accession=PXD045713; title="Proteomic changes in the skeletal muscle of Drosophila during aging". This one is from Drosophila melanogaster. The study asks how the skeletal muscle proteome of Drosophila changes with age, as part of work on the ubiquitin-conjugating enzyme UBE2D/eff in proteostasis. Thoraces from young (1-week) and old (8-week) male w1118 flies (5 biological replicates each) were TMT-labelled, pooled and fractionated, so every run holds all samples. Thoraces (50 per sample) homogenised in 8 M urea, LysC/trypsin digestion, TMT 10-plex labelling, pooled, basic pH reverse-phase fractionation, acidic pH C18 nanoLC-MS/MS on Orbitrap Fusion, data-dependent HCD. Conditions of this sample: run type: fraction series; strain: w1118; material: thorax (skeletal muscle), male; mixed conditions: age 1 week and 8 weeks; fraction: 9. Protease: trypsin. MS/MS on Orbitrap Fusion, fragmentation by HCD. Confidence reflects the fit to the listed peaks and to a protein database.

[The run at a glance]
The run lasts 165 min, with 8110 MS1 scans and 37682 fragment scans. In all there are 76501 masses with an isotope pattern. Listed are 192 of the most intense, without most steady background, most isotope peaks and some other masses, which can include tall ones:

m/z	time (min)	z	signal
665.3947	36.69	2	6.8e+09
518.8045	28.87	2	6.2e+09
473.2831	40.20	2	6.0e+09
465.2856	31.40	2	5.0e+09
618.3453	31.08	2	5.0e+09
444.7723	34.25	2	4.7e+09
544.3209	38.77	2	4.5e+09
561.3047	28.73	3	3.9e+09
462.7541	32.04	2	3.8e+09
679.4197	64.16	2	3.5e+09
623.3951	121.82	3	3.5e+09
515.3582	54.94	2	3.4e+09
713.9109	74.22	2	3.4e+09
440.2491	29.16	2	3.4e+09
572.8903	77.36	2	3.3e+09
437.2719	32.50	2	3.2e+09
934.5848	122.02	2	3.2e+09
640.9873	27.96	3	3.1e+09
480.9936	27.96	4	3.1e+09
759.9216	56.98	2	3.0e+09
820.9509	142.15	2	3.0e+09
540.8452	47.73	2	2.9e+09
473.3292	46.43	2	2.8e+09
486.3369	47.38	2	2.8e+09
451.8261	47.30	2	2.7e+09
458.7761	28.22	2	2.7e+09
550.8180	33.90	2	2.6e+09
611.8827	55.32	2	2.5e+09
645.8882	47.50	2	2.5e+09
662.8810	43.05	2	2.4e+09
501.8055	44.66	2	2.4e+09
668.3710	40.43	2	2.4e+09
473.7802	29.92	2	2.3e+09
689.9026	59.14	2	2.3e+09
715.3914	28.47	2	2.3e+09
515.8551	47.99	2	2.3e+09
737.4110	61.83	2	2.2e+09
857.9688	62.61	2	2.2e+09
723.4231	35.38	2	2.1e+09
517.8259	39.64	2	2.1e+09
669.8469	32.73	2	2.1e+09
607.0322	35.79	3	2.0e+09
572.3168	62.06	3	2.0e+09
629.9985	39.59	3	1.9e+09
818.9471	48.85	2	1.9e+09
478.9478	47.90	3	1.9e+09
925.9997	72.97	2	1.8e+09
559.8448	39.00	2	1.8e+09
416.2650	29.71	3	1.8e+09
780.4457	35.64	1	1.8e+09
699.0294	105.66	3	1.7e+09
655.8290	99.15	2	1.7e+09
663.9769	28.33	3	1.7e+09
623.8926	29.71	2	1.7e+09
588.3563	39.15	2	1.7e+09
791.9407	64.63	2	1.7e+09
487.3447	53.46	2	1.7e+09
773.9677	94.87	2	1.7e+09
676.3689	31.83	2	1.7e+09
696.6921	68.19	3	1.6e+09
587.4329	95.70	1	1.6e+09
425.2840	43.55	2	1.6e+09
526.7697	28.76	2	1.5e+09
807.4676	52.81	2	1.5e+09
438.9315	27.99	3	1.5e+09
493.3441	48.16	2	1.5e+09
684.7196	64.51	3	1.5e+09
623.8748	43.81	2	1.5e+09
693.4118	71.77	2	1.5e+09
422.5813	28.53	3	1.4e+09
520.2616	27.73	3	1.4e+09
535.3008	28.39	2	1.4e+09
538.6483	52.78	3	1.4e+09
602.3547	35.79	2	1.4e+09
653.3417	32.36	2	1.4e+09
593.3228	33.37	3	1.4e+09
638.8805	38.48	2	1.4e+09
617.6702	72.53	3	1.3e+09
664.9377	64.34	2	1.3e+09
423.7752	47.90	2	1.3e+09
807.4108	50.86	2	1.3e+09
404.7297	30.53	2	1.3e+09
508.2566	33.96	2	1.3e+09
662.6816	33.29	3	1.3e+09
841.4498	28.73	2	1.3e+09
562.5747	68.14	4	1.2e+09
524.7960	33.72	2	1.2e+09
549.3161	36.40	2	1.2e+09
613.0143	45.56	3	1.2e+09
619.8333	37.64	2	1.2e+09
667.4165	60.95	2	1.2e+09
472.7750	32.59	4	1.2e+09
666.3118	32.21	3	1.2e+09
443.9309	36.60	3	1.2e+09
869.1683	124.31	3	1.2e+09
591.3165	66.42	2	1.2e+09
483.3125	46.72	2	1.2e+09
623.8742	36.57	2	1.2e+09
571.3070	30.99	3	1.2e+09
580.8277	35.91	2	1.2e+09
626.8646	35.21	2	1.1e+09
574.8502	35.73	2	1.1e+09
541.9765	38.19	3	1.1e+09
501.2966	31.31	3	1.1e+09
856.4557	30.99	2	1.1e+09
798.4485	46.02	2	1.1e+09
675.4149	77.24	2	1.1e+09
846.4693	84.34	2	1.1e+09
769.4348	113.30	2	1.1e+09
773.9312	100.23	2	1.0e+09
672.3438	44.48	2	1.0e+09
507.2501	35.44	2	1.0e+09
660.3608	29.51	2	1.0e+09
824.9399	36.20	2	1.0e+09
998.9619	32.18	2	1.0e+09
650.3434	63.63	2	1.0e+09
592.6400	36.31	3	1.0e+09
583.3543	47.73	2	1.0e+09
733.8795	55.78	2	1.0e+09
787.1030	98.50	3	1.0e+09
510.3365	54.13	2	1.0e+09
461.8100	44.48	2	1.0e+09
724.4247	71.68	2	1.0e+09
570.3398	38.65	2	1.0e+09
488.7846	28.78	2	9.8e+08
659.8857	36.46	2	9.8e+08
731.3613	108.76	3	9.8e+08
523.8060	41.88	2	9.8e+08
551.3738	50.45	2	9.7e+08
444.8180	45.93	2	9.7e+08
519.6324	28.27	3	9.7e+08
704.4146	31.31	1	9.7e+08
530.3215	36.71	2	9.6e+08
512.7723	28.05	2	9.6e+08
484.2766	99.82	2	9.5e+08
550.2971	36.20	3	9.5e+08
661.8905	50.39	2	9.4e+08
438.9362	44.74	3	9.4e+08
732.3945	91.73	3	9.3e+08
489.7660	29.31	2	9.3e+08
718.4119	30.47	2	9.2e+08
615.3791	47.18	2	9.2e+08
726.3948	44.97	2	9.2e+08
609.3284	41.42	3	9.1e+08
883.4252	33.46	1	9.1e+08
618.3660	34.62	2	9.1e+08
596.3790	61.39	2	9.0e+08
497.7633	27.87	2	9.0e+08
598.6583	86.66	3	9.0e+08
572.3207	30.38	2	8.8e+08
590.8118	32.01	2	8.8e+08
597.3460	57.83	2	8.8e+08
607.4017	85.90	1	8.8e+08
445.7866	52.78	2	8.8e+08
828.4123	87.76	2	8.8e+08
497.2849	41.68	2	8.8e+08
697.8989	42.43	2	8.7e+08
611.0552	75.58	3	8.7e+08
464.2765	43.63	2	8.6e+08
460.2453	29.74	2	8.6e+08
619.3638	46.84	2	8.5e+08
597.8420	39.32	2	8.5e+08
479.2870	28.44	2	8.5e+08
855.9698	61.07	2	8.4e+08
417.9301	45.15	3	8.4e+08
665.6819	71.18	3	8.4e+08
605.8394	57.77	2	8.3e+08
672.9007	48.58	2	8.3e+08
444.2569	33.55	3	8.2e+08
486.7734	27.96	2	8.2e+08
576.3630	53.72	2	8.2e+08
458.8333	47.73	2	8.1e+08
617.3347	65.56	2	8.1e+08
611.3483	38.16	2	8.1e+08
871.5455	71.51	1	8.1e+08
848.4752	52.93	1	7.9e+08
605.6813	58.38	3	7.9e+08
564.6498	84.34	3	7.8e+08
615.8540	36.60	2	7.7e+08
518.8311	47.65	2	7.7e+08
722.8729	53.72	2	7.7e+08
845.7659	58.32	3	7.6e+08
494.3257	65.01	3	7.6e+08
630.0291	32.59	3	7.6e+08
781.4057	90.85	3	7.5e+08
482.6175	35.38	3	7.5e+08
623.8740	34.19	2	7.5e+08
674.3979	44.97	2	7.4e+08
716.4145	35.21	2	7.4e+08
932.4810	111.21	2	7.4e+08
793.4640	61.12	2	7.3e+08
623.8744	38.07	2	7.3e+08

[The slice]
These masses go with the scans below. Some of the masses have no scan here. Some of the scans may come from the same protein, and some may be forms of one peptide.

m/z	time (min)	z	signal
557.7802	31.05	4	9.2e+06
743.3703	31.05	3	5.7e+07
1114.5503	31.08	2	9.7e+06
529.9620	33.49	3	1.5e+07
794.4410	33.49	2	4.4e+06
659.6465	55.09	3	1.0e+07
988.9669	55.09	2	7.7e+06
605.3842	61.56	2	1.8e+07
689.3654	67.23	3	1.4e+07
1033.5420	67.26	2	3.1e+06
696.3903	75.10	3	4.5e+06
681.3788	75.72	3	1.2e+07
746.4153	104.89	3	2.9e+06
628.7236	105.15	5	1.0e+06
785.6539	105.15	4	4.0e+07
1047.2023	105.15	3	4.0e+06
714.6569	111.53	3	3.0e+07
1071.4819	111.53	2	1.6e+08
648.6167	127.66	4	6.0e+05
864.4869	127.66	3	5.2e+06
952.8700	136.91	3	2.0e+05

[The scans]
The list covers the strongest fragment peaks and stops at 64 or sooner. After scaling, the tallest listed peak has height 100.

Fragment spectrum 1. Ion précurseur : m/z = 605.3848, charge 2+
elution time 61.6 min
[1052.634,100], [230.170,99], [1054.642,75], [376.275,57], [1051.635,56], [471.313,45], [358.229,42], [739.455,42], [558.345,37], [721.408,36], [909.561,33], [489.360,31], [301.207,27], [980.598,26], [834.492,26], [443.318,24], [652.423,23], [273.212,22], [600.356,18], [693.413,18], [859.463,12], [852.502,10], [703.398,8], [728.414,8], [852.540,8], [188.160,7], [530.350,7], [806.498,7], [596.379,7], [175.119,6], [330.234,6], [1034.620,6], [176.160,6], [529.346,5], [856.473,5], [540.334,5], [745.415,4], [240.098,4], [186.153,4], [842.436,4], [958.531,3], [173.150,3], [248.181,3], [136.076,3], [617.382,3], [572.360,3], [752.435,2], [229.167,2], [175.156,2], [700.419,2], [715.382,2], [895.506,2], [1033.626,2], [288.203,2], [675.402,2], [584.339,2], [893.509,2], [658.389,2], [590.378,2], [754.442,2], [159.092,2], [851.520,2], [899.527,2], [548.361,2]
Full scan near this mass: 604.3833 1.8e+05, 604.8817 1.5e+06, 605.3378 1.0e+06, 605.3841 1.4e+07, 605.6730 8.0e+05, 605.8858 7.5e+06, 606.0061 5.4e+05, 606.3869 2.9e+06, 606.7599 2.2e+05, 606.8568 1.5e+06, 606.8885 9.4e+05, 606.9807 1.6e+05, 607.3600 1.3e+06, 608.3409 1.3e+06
Proposed peptide: [TMT6plex]-AGLSYLK[TMT6plex]
Confidence: 0.99
Other candidates: none in contention
Labelled peaks: Imm-Y 136.08; intact tag 230.17; a1 273.21; b1 301.21; a2 330.23; b2 358.23; y1 376.28; a3 443.32; b3 471.31; y2 489.36; a4 530.35; b4-H2O 540.33; b4 558.35; precursor-H2O 2+ 596.38; y3 652.42; a5 693.41; b5-H2O 703.40; b5 721.41; y4 739.46; a6 806.50; b6 834.49; y5 852.54; y6 909.56
Probable second peptide in the scan: [TMT6plex]-QLEQQVNSELQLR/3 at m/z 605.34, with y1 175.12; y2 288.20; y4 529.35; b3 600.36; y5 658.39; b4 728.41; y6 745.42; b5 856.47; y7 859.46; y8 958.53

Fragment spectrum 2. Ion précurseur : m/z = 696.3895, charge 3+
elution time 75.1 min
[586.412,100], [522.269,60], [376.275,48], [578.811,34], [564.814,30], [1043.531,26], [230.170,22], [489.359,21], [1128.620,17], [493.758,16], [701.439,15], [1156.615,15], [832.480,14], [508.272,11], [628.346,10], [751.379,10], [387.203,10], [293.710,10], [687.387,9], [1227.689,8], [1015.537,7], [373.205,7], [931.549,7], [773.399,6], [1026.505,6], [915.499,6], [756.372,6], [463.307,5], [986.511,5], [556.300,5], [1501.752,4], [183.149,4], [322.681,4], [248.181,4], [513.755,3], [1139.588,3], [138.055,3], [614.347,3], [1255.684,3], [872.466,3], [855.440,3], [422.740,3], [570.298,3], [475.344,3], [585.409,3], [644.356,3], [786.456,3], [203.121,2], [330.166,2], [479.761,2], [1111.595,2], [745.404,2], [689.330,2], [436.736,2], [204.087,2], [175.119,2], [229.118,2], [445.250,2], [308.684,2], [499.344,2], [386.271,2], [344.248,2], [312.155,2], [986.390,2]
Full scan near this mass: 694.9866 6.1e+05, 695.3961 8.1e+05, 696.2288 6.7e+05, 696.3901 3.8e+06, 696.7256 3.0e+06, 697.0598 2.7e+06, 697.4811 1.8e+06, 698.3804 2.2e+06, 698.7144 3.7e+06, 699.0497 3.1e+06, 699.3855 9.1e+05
Proposed peptide: [TMT6plex]-REEEVNGLVMDPLK[TMT6plex]
Confidence: 0.99
Other candidates: none in contention
Labelled peaks: internal EV 229.12; intact tag 230.17; y3 2+ 293.71; b3 2+ 322.68; y1 376.28; b1 386.27; b4 2+ 387.20; b5 2+ 436.74; y2 489.36; b6 2+ 493.76; b7-NH3 2+ 513.76; b7 2+ 522.27; b8-NH3 2+ 570.30; b8 2+ 578.81; y3 586.41; b9 2+ 628.35; b3 644.36; y4 701.44; a4 745.40; b11 2+ 751.38; b4-NH3 756.37; b4 773.40; y5 832.48; b5-NH3 855.44; b5 872.47; y6 931.55; b6 986.51; a7 1015.54; b7-NH3 1026.51; b7 1043.53; a8 1128.62; b8-NH3 1139.59; b8 1156.62; a9 1227.69; b9 1255.68; b11 1501.75

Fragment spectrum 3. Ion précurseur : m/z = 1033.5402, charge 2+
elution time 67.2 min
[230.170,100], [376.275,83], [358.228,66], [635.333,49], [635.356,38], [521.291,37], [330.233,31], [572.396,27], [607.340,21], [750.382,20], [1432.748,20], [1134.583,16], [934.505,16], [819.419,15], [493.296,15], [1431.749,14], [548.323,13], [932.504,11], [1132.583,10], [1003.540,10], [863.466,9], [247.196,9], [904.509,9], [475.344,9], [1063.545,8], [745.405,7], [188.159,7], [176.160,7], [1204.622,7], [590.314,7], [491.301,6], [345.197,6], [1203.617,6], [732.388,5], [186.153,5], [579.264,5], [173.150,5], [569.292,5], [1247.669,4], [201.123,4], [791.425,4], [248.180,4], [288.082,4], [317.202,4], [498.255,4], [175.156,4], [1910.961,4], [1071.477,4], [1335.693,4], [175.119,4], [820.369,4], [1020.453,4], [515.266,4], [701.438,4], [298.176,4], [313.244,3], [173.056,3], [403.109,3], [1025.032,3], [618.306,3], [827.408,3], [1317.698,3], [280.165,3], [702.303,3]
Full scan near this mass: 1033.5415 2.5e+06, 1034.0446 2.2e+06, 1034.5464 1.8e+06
Proposed peptide: [TMT6plex]-QYNPSLAEAIDSGDK[TMT6plex]
Confidence: 0.99
Other candidates: none in contention
Labelled peaks: internal GD 173.06; internal SL 201.12; intact tag 230.17; internal PSL-H2O 280.17; internal PSL 298.18; a1 330.23; b1 358.23; y1 376.28; y2 491.30; a2 493.30; internal PSLAE 498.26; b2 521.29; y3 548.32; internal PSLAEA 569.29; a3 607.34; b3-NH3 618.31; b3 635.33; y4 635.36; b4 732.39; y5 750.38; a5 791.43; b5 819.42; y6 863.47; a6 904.51; b6 932.50; y7 934.51; b7 1003.54; precursor-NH3 2+ 1025.03; y8 1063.55; b8 1132.58; y9 1134.58; b9 1203.62; b9 isotope 1204.62; y10 1247.67

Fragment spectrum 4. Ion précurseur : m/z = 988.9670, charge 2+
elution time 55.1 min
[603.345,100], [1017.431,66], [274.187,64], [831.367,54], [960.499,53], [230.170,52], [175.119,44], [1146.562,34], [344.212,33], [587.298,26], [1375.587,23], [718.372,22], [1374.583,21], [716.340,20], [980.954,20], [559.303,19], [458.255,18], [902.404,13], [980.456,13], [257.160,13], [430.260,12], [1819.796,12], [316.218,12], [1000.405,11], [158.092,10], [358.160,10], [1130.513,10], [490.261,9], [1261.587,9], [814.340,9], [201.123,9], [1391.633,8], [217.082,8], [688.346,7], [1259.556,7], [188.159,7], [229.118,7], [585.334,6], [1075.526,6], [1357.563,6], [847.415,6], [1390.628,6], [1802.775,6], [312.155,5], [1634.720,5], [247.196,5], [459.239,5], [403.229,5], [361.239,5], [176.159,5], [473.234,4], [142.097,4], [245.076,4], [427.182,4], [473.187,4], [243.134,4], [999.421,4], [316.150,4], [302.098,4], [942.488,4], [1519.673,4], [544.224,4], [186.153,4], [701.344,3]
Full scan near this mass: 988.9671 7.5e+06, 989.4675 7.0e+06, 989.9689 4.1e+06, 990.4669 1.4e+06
Proposed peptide: [TMT6plex]-NNEEDADLEDLSEVR
Confidence: 0.99
Other candidates: none in contention
Labelled peaks: y1-NH3 158.09; y1 175.12; internal LS 201.12; internal SE 217.08; internal DL 229.12; intact tag 230.17; internal LE 243.13; internal ED 245.08; y2-NH3 257.16; y2 274.19; internal DAD 302.10; internal DLS 316.15; a1 316.22; b1 344.21; internal DLE 358.16; y3 403.23; a2 430.26; b2 458.26; internal DLED 473.19; y4-NH3 473.23; y4 490.26; a3 559.30; y5-H2O 585.33; b3 587.30; y5 603.35; a4 688.35; y6-NH3 701.34; b4 716.34; y6 718.37; b5-NH3 814.34; b5 831.37; y7 847.42; b6 902.40; y8-H2O 942.49; y8 960.50; precursor-NH3 2+ 980.46; precursor-NH3 2+ isotope 980.95; b7-H2O 999.42; b7-NH3 1000.41; b7 1017.43; y9 1075.53; b8 1130.51; y10 1146.56; b9 1259.56; y11 1261.59; b10-NH3 1357.56; b10 1374.58; b10 isotope 1375.59; y12 1390.63; y12 isotope 1391.63; y13 1519.67

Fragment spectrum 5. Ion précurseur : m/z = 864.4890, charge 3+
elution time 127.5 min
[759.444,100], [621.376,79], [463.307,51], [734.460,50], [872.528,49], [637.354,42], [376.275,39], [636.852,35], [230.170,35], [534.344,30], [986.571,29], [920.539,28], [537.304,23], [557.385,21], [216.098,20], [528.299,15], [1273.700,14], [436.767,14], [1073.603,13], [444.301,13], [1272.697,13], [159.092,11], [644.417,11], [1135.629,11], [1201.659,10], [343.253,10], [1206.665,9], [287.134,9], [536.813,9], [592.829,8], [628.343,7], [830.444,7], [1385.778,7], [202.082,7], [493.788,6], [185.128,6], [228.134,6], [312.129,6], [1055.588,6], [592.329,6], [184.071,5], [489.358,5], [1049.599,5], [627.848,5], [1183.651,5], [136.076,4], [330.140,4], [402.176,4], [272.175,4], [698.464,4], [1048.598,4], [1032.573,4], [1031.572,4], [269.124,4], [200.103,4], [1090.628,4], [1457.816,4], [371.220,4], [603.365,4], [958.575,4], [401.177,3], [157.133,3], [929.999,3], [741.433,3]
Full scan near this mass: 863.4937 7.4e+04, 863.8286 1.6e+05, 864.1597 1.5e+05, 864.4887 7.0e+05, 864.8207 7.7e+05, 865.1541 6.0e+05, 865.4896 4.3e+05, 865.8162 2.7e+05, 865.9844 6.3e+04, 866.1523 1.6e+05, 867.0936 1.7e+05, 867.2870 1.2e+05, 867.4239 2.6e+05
Proposed peptide: [TMT6plex]-LTISDINSQALASQWLSASK[TMT6plex]
Confidence: 0.99
Other candidates: none in contention
Labelled peaks: internal AL-CO 157.13; Imm-W 159.09; internal NS-H2O 184.07; internal AL 185.13; internal QA 200.10; internal NS 202.08; internal SQ 216.10; internal IN 228.13; intact tag 230.17; internal SQA-H2O 269.12; internal SQA 287.13; internal NSQ-H2O 312.13; internal NSQ 330.14; b1 343.25; y1 376.28; internal NSQA 401.18; internal SQW 402.18; b2 444.30; y2 463.31; y3 534.34; b3 557.39; y4-H2O 603.37; y4 621.38; b4 644.42; y5 734.46; b5-H2O 741.43; b5 759.44; b6 872.53; y6 920.54; a7 958.58; b7 986.57; y7-NH3 1031.57; y7-NH3 isotope 1032.57; y7 1048.60; y7 isotope 1049.60; b8-H2O 1055.59; b8 1073.60; y8 1135.63; b9-H2O 1183.65; b9 1201.66; y9 1206.67; b10 1272.70; b10 isotope 1273.70; b11 1385.78

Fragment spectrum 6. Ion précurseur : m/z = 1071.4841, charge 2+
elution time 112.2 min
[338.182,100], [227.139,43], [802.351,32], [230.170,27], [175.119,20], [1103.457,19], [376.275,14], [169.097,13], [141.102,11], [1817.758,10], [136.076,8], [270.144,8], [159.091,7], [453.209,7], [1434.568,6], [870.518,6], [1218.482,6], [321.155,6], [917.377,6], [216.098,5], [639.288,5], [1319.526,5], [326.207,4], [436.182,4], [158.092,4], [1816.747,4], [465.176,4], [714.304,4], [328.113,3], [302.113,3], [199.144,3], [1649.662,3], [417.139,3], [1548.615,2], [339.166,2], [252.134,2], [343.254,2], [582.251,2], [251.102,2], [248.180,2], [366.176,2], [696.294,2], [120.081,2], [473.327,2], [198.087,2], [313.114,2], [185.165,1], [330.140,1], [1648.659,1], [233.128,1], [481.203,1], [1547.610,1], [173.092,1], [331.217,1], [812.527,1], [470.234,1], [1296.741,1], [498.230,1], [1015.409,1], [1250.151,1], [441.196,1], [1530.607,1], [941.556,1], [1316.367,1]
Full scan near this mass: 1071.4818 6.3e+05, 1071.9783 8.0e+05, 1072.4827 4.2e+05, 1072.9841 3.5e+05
Proposed peptide: [Acetyl]-ALVPATNNTDWDYWDYR
Confidence: 0.99
Other candidates: none in contention
Labelled peaks: Imm-Y 136.08; internal PA-CO 141.10; y1-NH3 158.09; Imm-W 159.09; internal PA 169.10; internal AT 173.09; y1 175.12; internal TN-H2O 198.09; a2 199.14; internal TN 216.10; b2 227.14; internal PAT-H2O 252.13; internal PAT 270.14; internal DW 302.11; y2-NH3 321.16; b3 326.21; internal TNN 330.14; y2 338.18; internal DWD 417.14; y3-NH3 436.18; y3 453.21; internal WDY 465.18; internal PATNN 498.23; y4 639.29; y5 802.35; y6 917.38; y7 1103.46; y8 1218.48; y9 1319.53; y11 1547.61; y11 isotope 1548.62; y12 1648.66; y14 1816.75

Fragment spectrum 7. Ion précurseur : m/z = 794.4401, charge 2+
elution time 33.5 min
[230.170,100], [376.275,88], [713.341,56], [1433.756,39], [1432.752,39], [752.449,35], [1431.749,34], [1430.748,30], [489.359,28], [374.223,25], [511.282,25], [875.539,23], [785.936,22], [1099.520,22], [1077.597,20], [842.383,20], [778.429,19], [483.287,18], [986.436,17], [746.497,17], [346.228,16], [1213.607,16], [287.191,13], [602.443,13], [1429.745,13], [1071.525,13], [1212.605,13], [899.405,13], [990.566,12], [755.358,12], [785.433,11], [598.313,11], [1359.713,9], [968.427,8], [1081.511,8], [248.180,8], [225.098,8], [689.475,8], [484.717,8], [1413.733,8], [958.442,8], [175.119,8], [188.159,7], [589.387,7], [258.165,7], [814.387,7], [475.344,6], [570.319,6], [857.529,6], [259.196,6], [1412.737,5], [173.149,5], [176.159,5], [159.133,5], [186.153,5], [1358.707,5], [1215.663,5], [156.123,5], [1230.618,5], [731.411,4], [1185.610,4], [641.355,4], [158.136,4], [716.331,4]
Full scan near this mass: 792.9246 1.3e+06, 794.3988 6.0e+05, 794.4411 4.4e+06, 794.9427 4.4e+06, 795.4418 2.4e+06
Proposed peptide: [TMT6plex]-GSHSDEGSLIK[TMT6plex]
Confidence: 0.99
Other candidates: none in contention
Labelled peaks: internal SH 225.10; intact tag 230.17; a1 259.20; b1 287.19; a2 346.23; b2 374.22; y1 376.28; a3 483.29; b8-H2O 2+ 484.72; y2 489.36; b3 511.28; a4 570.32; b4 598.31; y3 602.44; y4 689.48; b5 713.34; y5 746.50; precursor-H2O 2+ 785.43; a6 814.39; b6 842.38; y6-H2O 857.53; y6 875.54; b7 899.41; a8 958.44; b8-H2O 968.43; b8 986.44; y7 990.57; a9 1071.53; y8 1077.60; b9-H2O 1081.51; b9 1099.52; b10 1212.61; b10 isotope 1213.61

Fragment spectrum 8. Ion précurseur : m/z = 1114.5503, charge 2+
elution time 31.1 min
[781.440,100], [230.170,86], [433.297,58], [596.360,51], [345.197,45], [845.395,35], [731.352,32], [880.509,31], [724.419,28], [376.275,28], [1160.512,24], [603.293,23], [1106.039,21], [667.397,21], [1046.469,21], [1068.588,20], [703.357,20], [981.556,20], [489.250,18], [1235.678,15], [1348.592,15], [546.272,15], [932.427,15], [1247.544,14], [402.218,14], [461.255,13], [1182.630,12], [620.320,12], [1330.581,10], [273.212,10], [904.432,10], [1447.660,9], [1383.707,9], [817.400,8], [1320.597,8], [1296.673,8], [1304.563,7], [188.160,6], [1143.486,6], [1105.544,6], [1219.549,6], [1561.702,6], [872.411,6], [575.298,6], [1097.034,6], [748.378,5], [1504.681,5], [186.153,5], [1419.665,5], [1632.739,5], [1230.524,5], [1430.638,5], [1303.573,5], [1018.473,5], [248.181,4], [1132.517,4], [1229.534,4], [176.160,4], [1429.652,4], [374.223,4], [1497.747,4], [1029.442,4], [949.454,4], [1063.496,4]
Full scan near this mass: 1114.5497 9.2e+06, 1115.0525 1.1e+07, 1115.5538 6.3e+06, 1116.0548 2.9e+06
Proposed peptide: [TMT6plex]-DGSGGQNSNNSTVGGAYGK[TMT6plex]
Confidence: 0.99
Other candidates: none in contention
Labelled peaks: intact tag 230.17; b1 345.20; a2 374.22; y1 376.28; b2 402.22; y2 433.30; a3 461.26; b3 489.25; b4 546.27; a5 575.30; y3 596.36; b5 603.29; y4 667.40; a6 703.36; y5 724.42; b6 731.35; y6 781.44; a7 817.40; b7 845.40; y7 880.51; a8 904.43; b8 932.43; y8 981.56; a9 1018.47; b9-NH3 1029.44; b9 1046.47; y9 1068.59; precursor-H2O 2+ 1105.54; precursor-NH3 2+ 1106.04; a10 1132.52; b10-NH3 1143.49; b10 1160.51; y10 1182.63; a11 1219.55; b11-H2O 1229.53; b11-NH3 1230.52; b11 1247.54; y11 1296.67; a12 1320.60; b12-H2O 1330.58; b12 1348.59; y12 1383.71; a13 1419.67; b13-H2O 1429.65; b13-NH3 1430.64; b13 1447.66; y13 1497.75; b14 1504.68; b15 1561.70; b16 1632.74

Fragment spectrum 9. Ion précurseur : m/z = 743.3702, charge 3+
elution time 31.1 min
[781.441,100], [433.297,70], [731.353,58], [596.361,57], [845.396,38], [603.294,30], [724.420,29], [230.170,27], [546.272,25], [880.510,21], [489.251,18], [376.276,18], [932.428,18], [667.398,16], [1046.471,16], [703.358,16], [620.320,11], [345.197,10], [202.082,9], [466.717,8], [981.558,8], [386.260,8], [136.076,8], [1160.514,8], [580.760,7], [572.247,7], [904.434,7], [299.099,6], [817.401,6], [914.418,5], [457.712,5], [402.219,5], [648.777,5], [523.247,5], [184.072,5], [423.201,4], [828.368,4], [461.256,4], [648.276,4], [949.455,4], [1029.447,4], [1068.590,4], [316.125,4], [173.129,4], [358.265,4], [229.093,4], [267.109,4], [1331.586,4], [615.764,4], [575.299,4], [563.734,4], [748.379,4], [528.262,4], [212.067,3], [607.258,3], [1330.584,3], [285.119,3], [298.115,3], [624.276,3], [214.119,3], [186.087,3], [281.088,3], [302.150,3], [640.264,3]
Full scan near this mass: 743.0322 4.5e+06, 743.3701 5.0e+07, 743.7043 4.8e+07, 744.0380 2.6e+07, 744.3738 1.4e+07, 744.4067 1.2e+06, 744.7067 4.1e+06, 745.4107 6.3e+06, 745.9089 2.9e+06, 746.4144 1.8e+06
The same neutral mass as scan 8, at another charge and at about the same time. Recurring here: scan 8's y2, y3, y4, y5, y6, y7, y8 and y9.
Proposed peptide: [TMT6plex]-DGSGGQNSNNSTVGGAYGK[TMT6plex]
Confidence: 0.99
Other candidates: none in contention
Labelled peaks: Imm-Y 136.08; internal NS-H2O 184.07; internal GQ 186.09; internal NS 202.08; internal VGG 214.12; internal NN 229.09; intact tag 230.17; internal NSN-H2O 298.12; internal NSN 316.13; b1 345.20; y1-H2O 358.27; y1 376.28; b2 402.22; y2 433.30; a3 461.26; b3 489.25; b4-H2O 528.26; b4 546.27; a5 575.30; y3 596.36; b5 603.29; y4 667.40; a6 703.36; y5 724.42; b6 731.35; y6 781.44; a7 817.40; b7-NH3 828.37; b7 845.40; y7 880.51; a8 904.43; b8-H2O 914.42; b8 932.43; y8 981.56; b9-NH3 1029.45; b9 1046.47; y9 1068.59; b10 1160.51; b12-H2O 1330.58; b12-H2O isotope 1331.59

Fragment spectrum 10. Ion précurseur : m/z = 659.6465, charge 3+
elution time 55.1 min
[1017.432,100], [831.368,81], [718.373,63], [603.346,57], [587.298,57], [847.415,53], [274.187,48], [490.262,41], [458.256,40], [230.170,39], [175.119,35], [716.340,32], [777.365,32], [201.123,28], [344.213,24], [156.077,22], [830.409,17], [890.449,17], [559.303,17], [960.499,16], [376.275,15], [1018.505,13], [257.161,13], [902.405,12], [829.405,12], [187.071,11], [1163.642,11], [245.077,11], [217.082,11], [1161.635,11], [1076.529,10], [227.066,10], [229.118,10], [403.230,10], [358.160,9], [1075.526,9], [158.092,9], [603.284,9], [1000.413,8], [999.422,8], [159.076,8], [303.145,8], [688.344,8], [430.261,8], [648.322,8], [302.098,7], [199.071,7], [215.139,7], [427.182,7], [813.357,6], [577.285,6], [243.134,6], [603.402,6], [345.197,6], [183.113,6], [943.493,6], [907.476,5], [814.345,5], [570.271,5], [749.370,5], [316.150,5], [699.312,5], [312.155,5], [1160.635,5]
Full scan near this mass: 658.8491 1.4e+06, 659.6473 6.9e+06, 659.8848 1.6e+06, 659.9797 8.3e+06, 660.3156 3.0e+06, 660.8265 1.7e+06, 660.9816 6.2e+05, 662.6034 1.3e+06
Same neutral mass as scan 4, at another charge and at about the same time. Shared peaks include scan 4's y2, y3, y4, y5, y6, y7, y8 and y9.
Proposed peptide: [TMT6plex]-NNEEDADLEDLSEVR
Confidence: 0.99
Other candidates: none in contention
Labelled peaks: y1-NH3 158.09; internal DA-CO 159.08; y1 175.12; internal LS-H2O 183.11; internal DA 187.07; internal SE-H2O 199.07; internal LS 201.12; internal LE-CO 215.14; internal SE 217.08; internal ED-H2O 227.07; internal DL 229.12; intact tag 230.17; internal LE 243.13; internal ED 245.08; y2-NH3 257.16; y2 274.19; internal DAD 302.10; internal DLS 316.15; b1 344.21; internal DLE 358.16; y3 403.23; a2 430.26; b2 458.26; y4 490.26; a3 559.30; b3-NH3 570.27; b3 587.30; y5 603.35; a4 688.34; b4-NH3 699.31; b4 716.34; y6 718.37; b5-H2O 813.36; b5-NH3 814.35; y7-H2O 829.41; b5 831.37; y7 847.42; b6 902.41; y8 960.50; b7-H2O 999.42; b7-NH3 1000.41; b7 1017.43; y9 1075.53; y9 isotope 1076.53

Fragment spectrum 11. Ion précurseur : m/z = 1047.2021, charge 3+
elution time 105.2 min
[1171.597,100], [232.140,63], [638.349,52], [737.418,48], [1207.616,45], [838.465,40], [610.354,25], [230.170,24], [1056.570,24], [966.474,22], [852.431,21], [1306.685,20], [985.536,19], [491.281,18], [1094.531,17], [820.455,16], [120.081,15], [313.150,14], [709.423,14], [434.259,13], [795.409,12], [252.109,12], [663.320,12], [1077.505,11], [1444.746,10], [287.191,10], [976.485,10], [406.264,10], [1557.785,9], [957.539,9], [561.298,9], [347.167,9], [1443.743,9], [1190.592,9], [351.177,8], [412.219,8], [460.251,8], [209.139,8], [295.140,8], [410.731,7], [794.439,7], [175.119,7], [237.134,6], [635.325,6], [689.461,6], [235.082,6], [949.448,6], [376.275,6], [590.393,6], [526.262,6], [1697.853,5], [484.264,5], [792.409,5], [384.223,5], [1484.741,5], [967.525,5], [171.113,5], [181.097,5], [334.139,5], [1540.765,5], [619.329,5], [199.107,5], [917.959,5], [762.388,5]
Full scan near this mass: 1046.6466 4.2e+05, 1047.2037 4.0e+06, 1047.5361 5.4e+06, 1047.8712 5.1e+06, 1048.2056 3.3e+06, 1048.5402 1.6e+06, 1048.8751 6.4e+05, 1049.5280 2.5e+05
Proposed peptide: [TMT6plex]-GFGFVTFADPTNVNHVLQNGPHTLDGR
Confidence: 0.99
Other candidates: none in contention
Labelled peaks: Imm-F 120.08; internal PT-CO 171.11; y1 175.12; internal PT-H2O 181.10; internal PT 199.11; internal HV-CO 209.14; intact tag 230.17; y2 232.14; internal HV 237.13; internal NH 252.11; b1 287.19; internal PTN-H2O 295.14; internal PTN 313.15; internal FAD 334.14; y3 347.17; internal VNH 351.18; a2 406.26; internal PTNV 412.22; b2 434.26; y4 460.25; b3 491.28; internal PTNVN 526.26; y5 561.30; a4 610.35; b4 638.35; internal PTNVNH 663.32; a5 709.42; b5 737.42; y7 795.41; b6-H2O 820.46; b6 838.47; y8 852.43; y9-NH3 949.45; a7 957.54; y9 966.47; b7-H2O 967.53; y18-NH3 2+ 976.49; b7 985.54; b8 1056.57; y10-NH3 1077.51; y10 1094.53; b9 1171.60; y11-NH3 1190.59; y11 1207.62; y12 1306.69; y13 1443.74; y13 isotope 1444.75; y14-NH3 1540.77; y14 1557.79

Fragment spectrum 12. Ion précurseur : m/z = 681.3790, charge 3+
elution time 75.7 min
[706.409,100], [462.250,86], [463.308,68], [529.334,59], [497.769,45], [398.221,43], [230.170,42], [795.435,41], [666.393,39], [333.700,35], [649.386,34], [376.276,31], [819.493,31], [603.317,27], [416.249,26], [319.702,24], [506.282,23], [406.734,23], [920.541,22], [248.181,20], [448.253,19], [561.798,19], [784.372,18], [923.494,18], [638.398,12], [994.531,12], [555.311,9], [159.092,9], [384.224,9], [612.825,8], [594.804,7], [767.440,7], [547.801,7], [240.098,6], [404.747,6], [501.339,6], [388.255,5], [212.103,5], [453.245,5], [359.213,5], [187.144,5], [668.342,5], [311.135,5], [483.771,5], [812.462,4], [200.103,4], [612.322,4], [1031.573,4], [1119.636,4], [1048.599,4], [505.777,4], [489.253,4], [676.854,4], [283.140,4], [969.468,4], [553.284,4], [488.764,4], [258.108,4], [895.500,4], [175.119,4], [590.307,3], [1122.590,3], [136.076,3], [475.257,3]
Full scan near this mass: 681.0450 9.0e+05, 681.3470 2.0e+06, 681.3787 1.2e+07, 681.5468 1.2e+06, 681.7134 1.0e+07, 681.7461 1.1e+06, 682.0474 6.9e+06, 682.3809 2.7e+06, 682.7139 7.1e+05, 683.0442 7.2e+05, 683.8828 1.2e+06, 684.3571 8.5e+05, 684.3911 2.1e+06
Proposed peptide: [TMT6plex]-WLHEQAQTLGWSK[TMT6plex]
Confidence: 0.99
Other candidates: none in contention
Labelled peaks: Imm-W 159.09; internal QA 200.10; intact tag 230.17; internal EQ-H2O 240.10; internal EQ 258.11; b3 2+ 333.70; y1 376.28; a1 388.26; b4 2+ 398.22; b1 416.25; b5-H2O 2+ 453.25; b5 2+ 462.25; y2 463.31; b6-H2O 2+ 488.76; b6-NH3 2+ 489.25; b6 2+ 497.77; a2 501.34; b2 529.33; b7-NH3 2+ 553.28; b7 2+ 561.80; b8-H2O 2+ 603.32; b8 2+ 612.32; a3 638.40; y3 649.39; b3 666.39; y4 706.41; a4 767.44; b4 795.44; y5 819.49; a5 895.50; y6 920.54; b5 923.49; b6 994.53; y7-NH3 1031.57; y7 1048.60; y8 1119.64; b7 1122.59

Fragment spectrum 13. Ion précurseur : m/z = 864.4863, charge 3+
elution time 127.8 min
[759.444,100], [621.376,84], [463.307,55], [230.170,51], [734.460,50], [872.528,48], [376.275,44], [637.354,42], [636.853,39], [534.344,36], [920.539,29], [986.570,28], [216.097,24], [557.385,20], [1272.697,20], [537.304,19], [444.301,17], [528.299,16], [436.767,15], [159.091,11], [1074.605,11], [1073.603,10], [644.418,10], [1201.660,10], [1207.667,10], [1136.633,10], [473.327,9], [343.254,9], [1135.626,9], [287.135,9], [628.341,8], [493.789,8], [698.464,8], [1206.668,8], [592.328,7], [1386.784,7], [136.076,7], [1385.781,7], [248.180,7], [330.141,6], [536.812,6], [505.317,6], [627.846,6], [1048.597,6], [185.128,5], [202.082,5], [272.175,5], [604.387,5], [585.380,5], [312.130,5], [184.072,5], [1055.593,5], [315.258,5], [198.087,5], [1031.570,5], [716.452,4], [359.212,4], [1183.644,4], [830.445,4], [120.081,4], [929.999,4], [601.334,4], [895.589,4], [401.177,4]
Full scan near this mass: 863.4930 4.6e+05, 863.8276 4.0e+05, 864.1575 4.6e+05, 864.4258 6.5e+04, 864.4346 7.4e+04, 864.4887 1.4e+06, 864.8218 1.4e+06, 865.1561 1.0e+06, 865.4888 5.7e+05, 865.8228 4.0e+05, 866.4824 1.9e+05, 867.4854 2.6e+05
The same precursor as scan 5 and at about the same time. Shared peaks include scan 5's y2, y3, y4, y5, y6, y7, y8 and y9.
Proposed peptide: [TMT6plex]-LTISDINSQALASQWLSASK[TMT6plex]
Confidence: 0.99
Other candidates: none in contention
Labelled peaks: Imm-W 159.09; internal NS-H2O 184.07; internal AL 185.13; internal SQ-H2O 198.09; internal NS 202.08; internal SQ 216.10; intact tag 230.17; internal SQA 287.14; internal NSQ-H2O 312.13; a1 315.26; internal NSQ 330.14; b1 343.25; y1 376.28; internal NSQA 401.18; b2 444.30; y2 463.31; y3 534.34; b3 557.39; y4 621.38; b4 644.42; y5-H2O 716.45; y5 734.46; b5 759.44; b6 872.53; y6 920.54; b7 986.57; y7-NH3 1031.57; y7 1048.60; b8-H2O 1055.59; b8 1073.60; b8 isotope 1074.61; y8 1135.63; y8 isotope 1136.63; b9-H2O 1183.64; b9 1201.66; y9 1206.67; y9 isotope 1207.67; b10 1272.70; b11 1385.78; b11 isotope 1386.78

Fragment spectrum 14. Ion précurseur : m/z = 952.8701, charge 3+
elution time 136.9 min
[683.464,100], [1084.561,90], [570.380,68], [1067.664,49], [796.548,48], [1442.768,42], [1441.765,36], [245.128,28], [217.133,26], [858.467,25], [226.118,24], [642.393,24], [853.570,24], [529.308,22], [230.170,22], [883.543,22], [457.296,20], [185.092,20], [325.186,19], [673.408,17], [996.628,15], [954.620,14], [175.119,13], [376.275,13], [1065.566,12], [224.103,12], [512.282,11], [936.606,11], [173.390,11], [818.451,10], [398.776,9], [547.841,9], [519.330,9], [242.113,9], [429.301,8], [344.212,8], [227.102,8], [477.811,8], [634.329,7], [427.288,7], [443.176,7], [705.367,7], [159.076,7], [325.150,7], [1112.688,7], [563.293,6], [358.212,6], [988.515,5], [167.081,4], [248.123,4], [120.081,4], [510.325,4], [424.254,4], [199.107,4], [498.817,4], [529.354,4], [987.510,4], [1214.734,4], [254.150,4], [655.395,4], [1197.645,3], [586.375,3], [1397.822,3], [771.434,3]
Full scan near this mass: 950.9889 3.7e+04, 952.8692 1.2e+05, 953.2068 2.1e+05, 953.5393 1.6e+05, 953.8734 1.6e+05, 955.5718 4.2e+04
Proposed peptide: [TMT6plex]-NLLIIGTTGTTTPFLPESELPVSAR
Confidence: 0.99
Other candidates: none in contention
Labelled peaks: Imm-F 120.08; internal GT 159.08; y1 175.12; internal TP 199.11; internal PF-CO 217.13; internal PE 227.10; intact tag 230.17; internal PF 245.13; b1 344.21; internal PFL 358.21; a2 429.30; internal PESE 443.18; b2 457.30; y5-NH3 512.28; y5 529.31; b3 570.38; y6 642.39; b4 683.46; y7 771.43; b5 796.55; b6 853.57; y8 858.47; b7-H2O 936.61; b7 954.62; y9 987.51; y10 1084.56; b9 1112.69; y11 1197.65; b12-H2O 1397.82; y13 1441.77; y13 isotope 1442.77

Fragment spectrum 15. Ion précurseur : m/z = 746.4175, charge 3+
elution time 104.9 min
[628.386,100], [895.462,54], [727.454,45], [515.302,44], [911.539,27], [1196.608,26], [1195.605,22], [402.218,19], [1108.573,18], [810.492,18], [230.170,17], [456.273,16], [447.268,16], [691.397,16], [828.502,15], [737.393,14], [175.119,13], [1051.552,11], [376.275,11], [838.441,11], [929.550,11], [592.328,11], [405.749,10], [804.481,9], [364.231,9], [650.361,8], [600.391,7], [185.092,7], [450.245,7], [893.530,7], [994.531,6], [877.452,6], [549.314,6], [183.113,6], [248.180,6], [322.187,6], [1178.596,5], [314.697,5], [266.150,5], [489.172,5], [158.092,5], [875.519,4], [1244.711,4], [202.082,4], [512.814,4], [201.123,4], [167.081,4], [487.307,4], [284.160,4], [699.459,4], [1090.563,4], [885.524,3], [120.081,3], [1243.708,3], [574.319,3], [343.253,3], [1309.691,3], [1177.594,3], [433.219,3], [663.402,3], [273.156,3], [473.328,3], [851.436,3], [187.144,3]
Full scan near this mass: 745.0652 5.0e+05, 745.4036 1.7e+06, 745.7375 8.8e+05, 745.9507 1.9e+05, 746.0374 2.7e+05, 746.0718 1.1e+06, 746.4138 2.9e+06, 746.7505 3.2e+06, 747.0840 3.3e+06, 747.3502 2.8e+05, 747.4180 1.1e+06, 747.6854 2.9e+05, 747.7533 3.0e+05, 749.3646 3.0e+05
Proposed peptide: [TMT6plex]-GDIIVTTLSGGVGTSTVQFR
Confidence: 0.99
Other candidates: none in contention
Labelled peaks: Imm-F 120.08; y1-NH3 158.09; y1 175.12; internal VT-H2O 183.11; internal VT 201.12; internal SGG 202.08; intact tag 230.17; y2 322.19; b2 402.22; y3-NH3 433.22; y3 450.25; a3 487.31; b3 515.30; y4 549.31; a4 600.39; b4 628.39; y5 650.36; a5 699.46; b5 727.45; y6 737.39; b6-H2O 810.49; b6 828.50; y7 838.44; y8-H2O 877.45; y8 895.46; b7-H2O 911.54; b7 929.55; y9 994.53; y10 1051.55; y11-H2O 1090.56; y11 1108.57; y12-H2O 1177.59; y12 1195.61; y12 isotope 1196.61; b11 1243.71; b11 isotope 1244.71

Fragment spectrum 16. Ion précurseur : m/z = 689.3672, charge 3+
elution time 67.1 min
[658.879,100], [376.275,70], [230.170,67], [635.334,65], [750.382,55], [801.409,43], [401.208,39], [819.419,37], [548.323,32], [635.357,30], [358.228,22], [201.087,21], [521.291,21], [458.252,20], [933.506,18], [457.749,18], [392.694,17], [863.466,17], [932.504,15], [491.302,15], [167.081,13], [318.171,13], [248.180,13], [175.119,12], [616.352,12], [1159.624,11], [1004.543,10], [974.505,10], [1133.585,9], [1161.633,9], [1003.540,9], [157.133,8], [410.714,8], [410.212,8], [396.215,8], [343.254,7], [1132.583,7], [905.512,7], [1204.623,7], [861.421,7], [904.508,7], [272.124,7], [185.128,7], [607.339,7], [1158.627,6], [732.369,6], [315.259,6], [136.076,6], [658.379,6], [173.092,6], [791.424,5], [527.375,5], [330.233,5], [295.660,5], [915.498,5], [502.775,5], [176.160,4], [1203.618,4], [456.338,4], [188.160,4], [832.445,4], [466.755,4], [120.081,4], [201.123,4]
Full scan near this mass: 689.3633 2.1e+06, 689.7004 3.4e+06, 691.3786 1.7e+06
Same neutral mass as scan 3, in a different charge state and at about the same time. Recurring here: that scan's b8, b9, y1, y2, y3, y4, y5 and y6.
Proposed peptide: [TMT6plex]-QYNPSLAEAIDSGDK[TMT6plex]
Confidence: 0.99
Other candidates: none in contention
Labelled peaks: Imm-Y 136.08; internal LA-CO 157.13; internal AE-CO 173.09; internal LA 185.13; internal AE 201.09; internal SL 201.12; intact tag 230.17; internal AEA 272.12; a1 330.23; b1 358.23; y1 376.28; y2 491.30; b2 521.29; y3 548.32; a3 607.34; b3 635.33; y4 635.36; y5-H2O 732.37; y5 750.38; a5 791.42; b5-H2O 801.41; b5 819.42; y6 863.47; a6 904.51; a6 isotope 905.51; b6 932.50; b6 isotope 933.51; b7 1003.54; b7 isotope 1004.54; b8 1132.58; b8 isotope 1133.59; b9 1203.62

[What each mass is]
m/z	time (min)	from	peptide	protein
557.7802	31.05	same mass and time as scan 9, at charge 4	[TMT6plex]-DGSGGQNSNNSTVGGAYGK[TMT6plex]	Hrb27C
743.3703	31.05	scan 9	[TMT6plex]-DGSGGQNSNNSTVGGAYGK[TMT6plex]	Hrb27C
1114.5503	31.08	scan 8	[TMT6plex]-DGSGGQNSNNSTVGGAYGK[TMT6plex]	Hrb27C
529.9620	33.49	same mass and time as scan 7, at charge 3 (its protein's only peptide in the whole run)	[TMT6plex]-GSHSDEGSLIK[TMT6plex]	Wdr62 (rests on one peptide)
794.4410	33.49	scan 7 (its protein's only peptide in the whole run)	[TMT6plex]-GSHSDEGSLIK[TMT6plex]	Wdr62 (rests on one peptide)
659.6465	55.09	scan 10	[TMT6plex]-NNEEDADLEDLSEVR	CG10616
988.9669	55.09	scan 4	[TMT6plex]-NNEEDADLEDLSEVR	CG10616
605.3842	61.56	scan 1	[TMT6plex]-AGLSYLK[TMT6plex]	Sec5
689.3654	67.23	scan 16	[TMT6plex]-QYNPSLAEAIDSGDK[TMT6plex]	rngo
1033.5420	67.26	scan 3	[TMT6plex]-QYNPSLAEAIDSGDK[TMT6plex]	rngo
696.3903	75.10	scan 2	[TMT6plex]-REEEVNGLVMDPLK[TMT6plex]	cert
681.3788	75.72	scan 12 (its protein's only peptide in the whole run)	[TMT6plex]-WLHEQAQTLGWSK[TMT6plex]	mEFTs (rests on one peptide)
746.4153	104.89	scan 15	[TMT6plex]-GDIIVTTLSGGVGTSTVQFR	Sec5
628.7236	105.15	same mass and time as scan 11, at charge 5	[TMT6plex]-GFGFVTFADPTNVNHVLQNGPHTLDGR	Hrb27C
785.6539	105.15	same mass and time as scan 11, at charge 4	[TMT6plex]-GFGFVTFADPTNVNHVLQNGPHTLDGR	Hrb27C
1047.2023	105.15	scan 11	[TMT6plex]-GFGFVTFADPTNVNHVLQNGPHTLDGR	Hrb27C
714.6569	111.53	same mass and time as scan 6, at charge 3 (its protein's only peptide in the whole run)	[Acetyl]-ALVPATNNTDWDYWDYR	CG7409 (Q9VSA9) (rests on one peptide)
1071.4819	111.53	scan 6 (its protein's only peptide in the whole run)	[Acetyl]-ALVPATNNTDWDYWDYR	CG7409 (Q9VSA9) (rests on one peptide)
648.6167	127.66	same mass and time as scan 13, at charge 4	[TMT6plex]-LTISDINSQALASQWLSASK[TMT6plex]	CG10616
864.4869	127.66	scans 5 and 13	[TMT6plex]-LTISDINSQALASQWLSASK[TMT6plex]	CG10616
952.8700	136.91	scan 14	[TMT6plex]-NLLIIGTTGTTTPFLPESELPVSAR	rngo

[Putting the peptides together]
- Scans 1 and 15: 2 peptides of Exocyst complex component 2 (Sec5, Q9VQQ9). These scans cover residues 68-87 and 180-186 of its 894 residues.
- Scans 3, 14 and 16: 2 peptides of AT13091p (rngo, Q9VXF9). These scans cover residues 159-173 and 344-368 of its 458 residues.
- Scans 4, 5, 10 and 13: 2 peptides of Protein odr-4 homolog (CG10616, Q9VTX8). These scans cover residues 46-80 of its 492 residues.
- Scans 8, 9 and 11: 2 peptides of Heterogeneous nuclear ribonucleoprotein 27C (Hrb27C, P48809). These scans cover residues 49-75 and 175-193 of its 421 residues.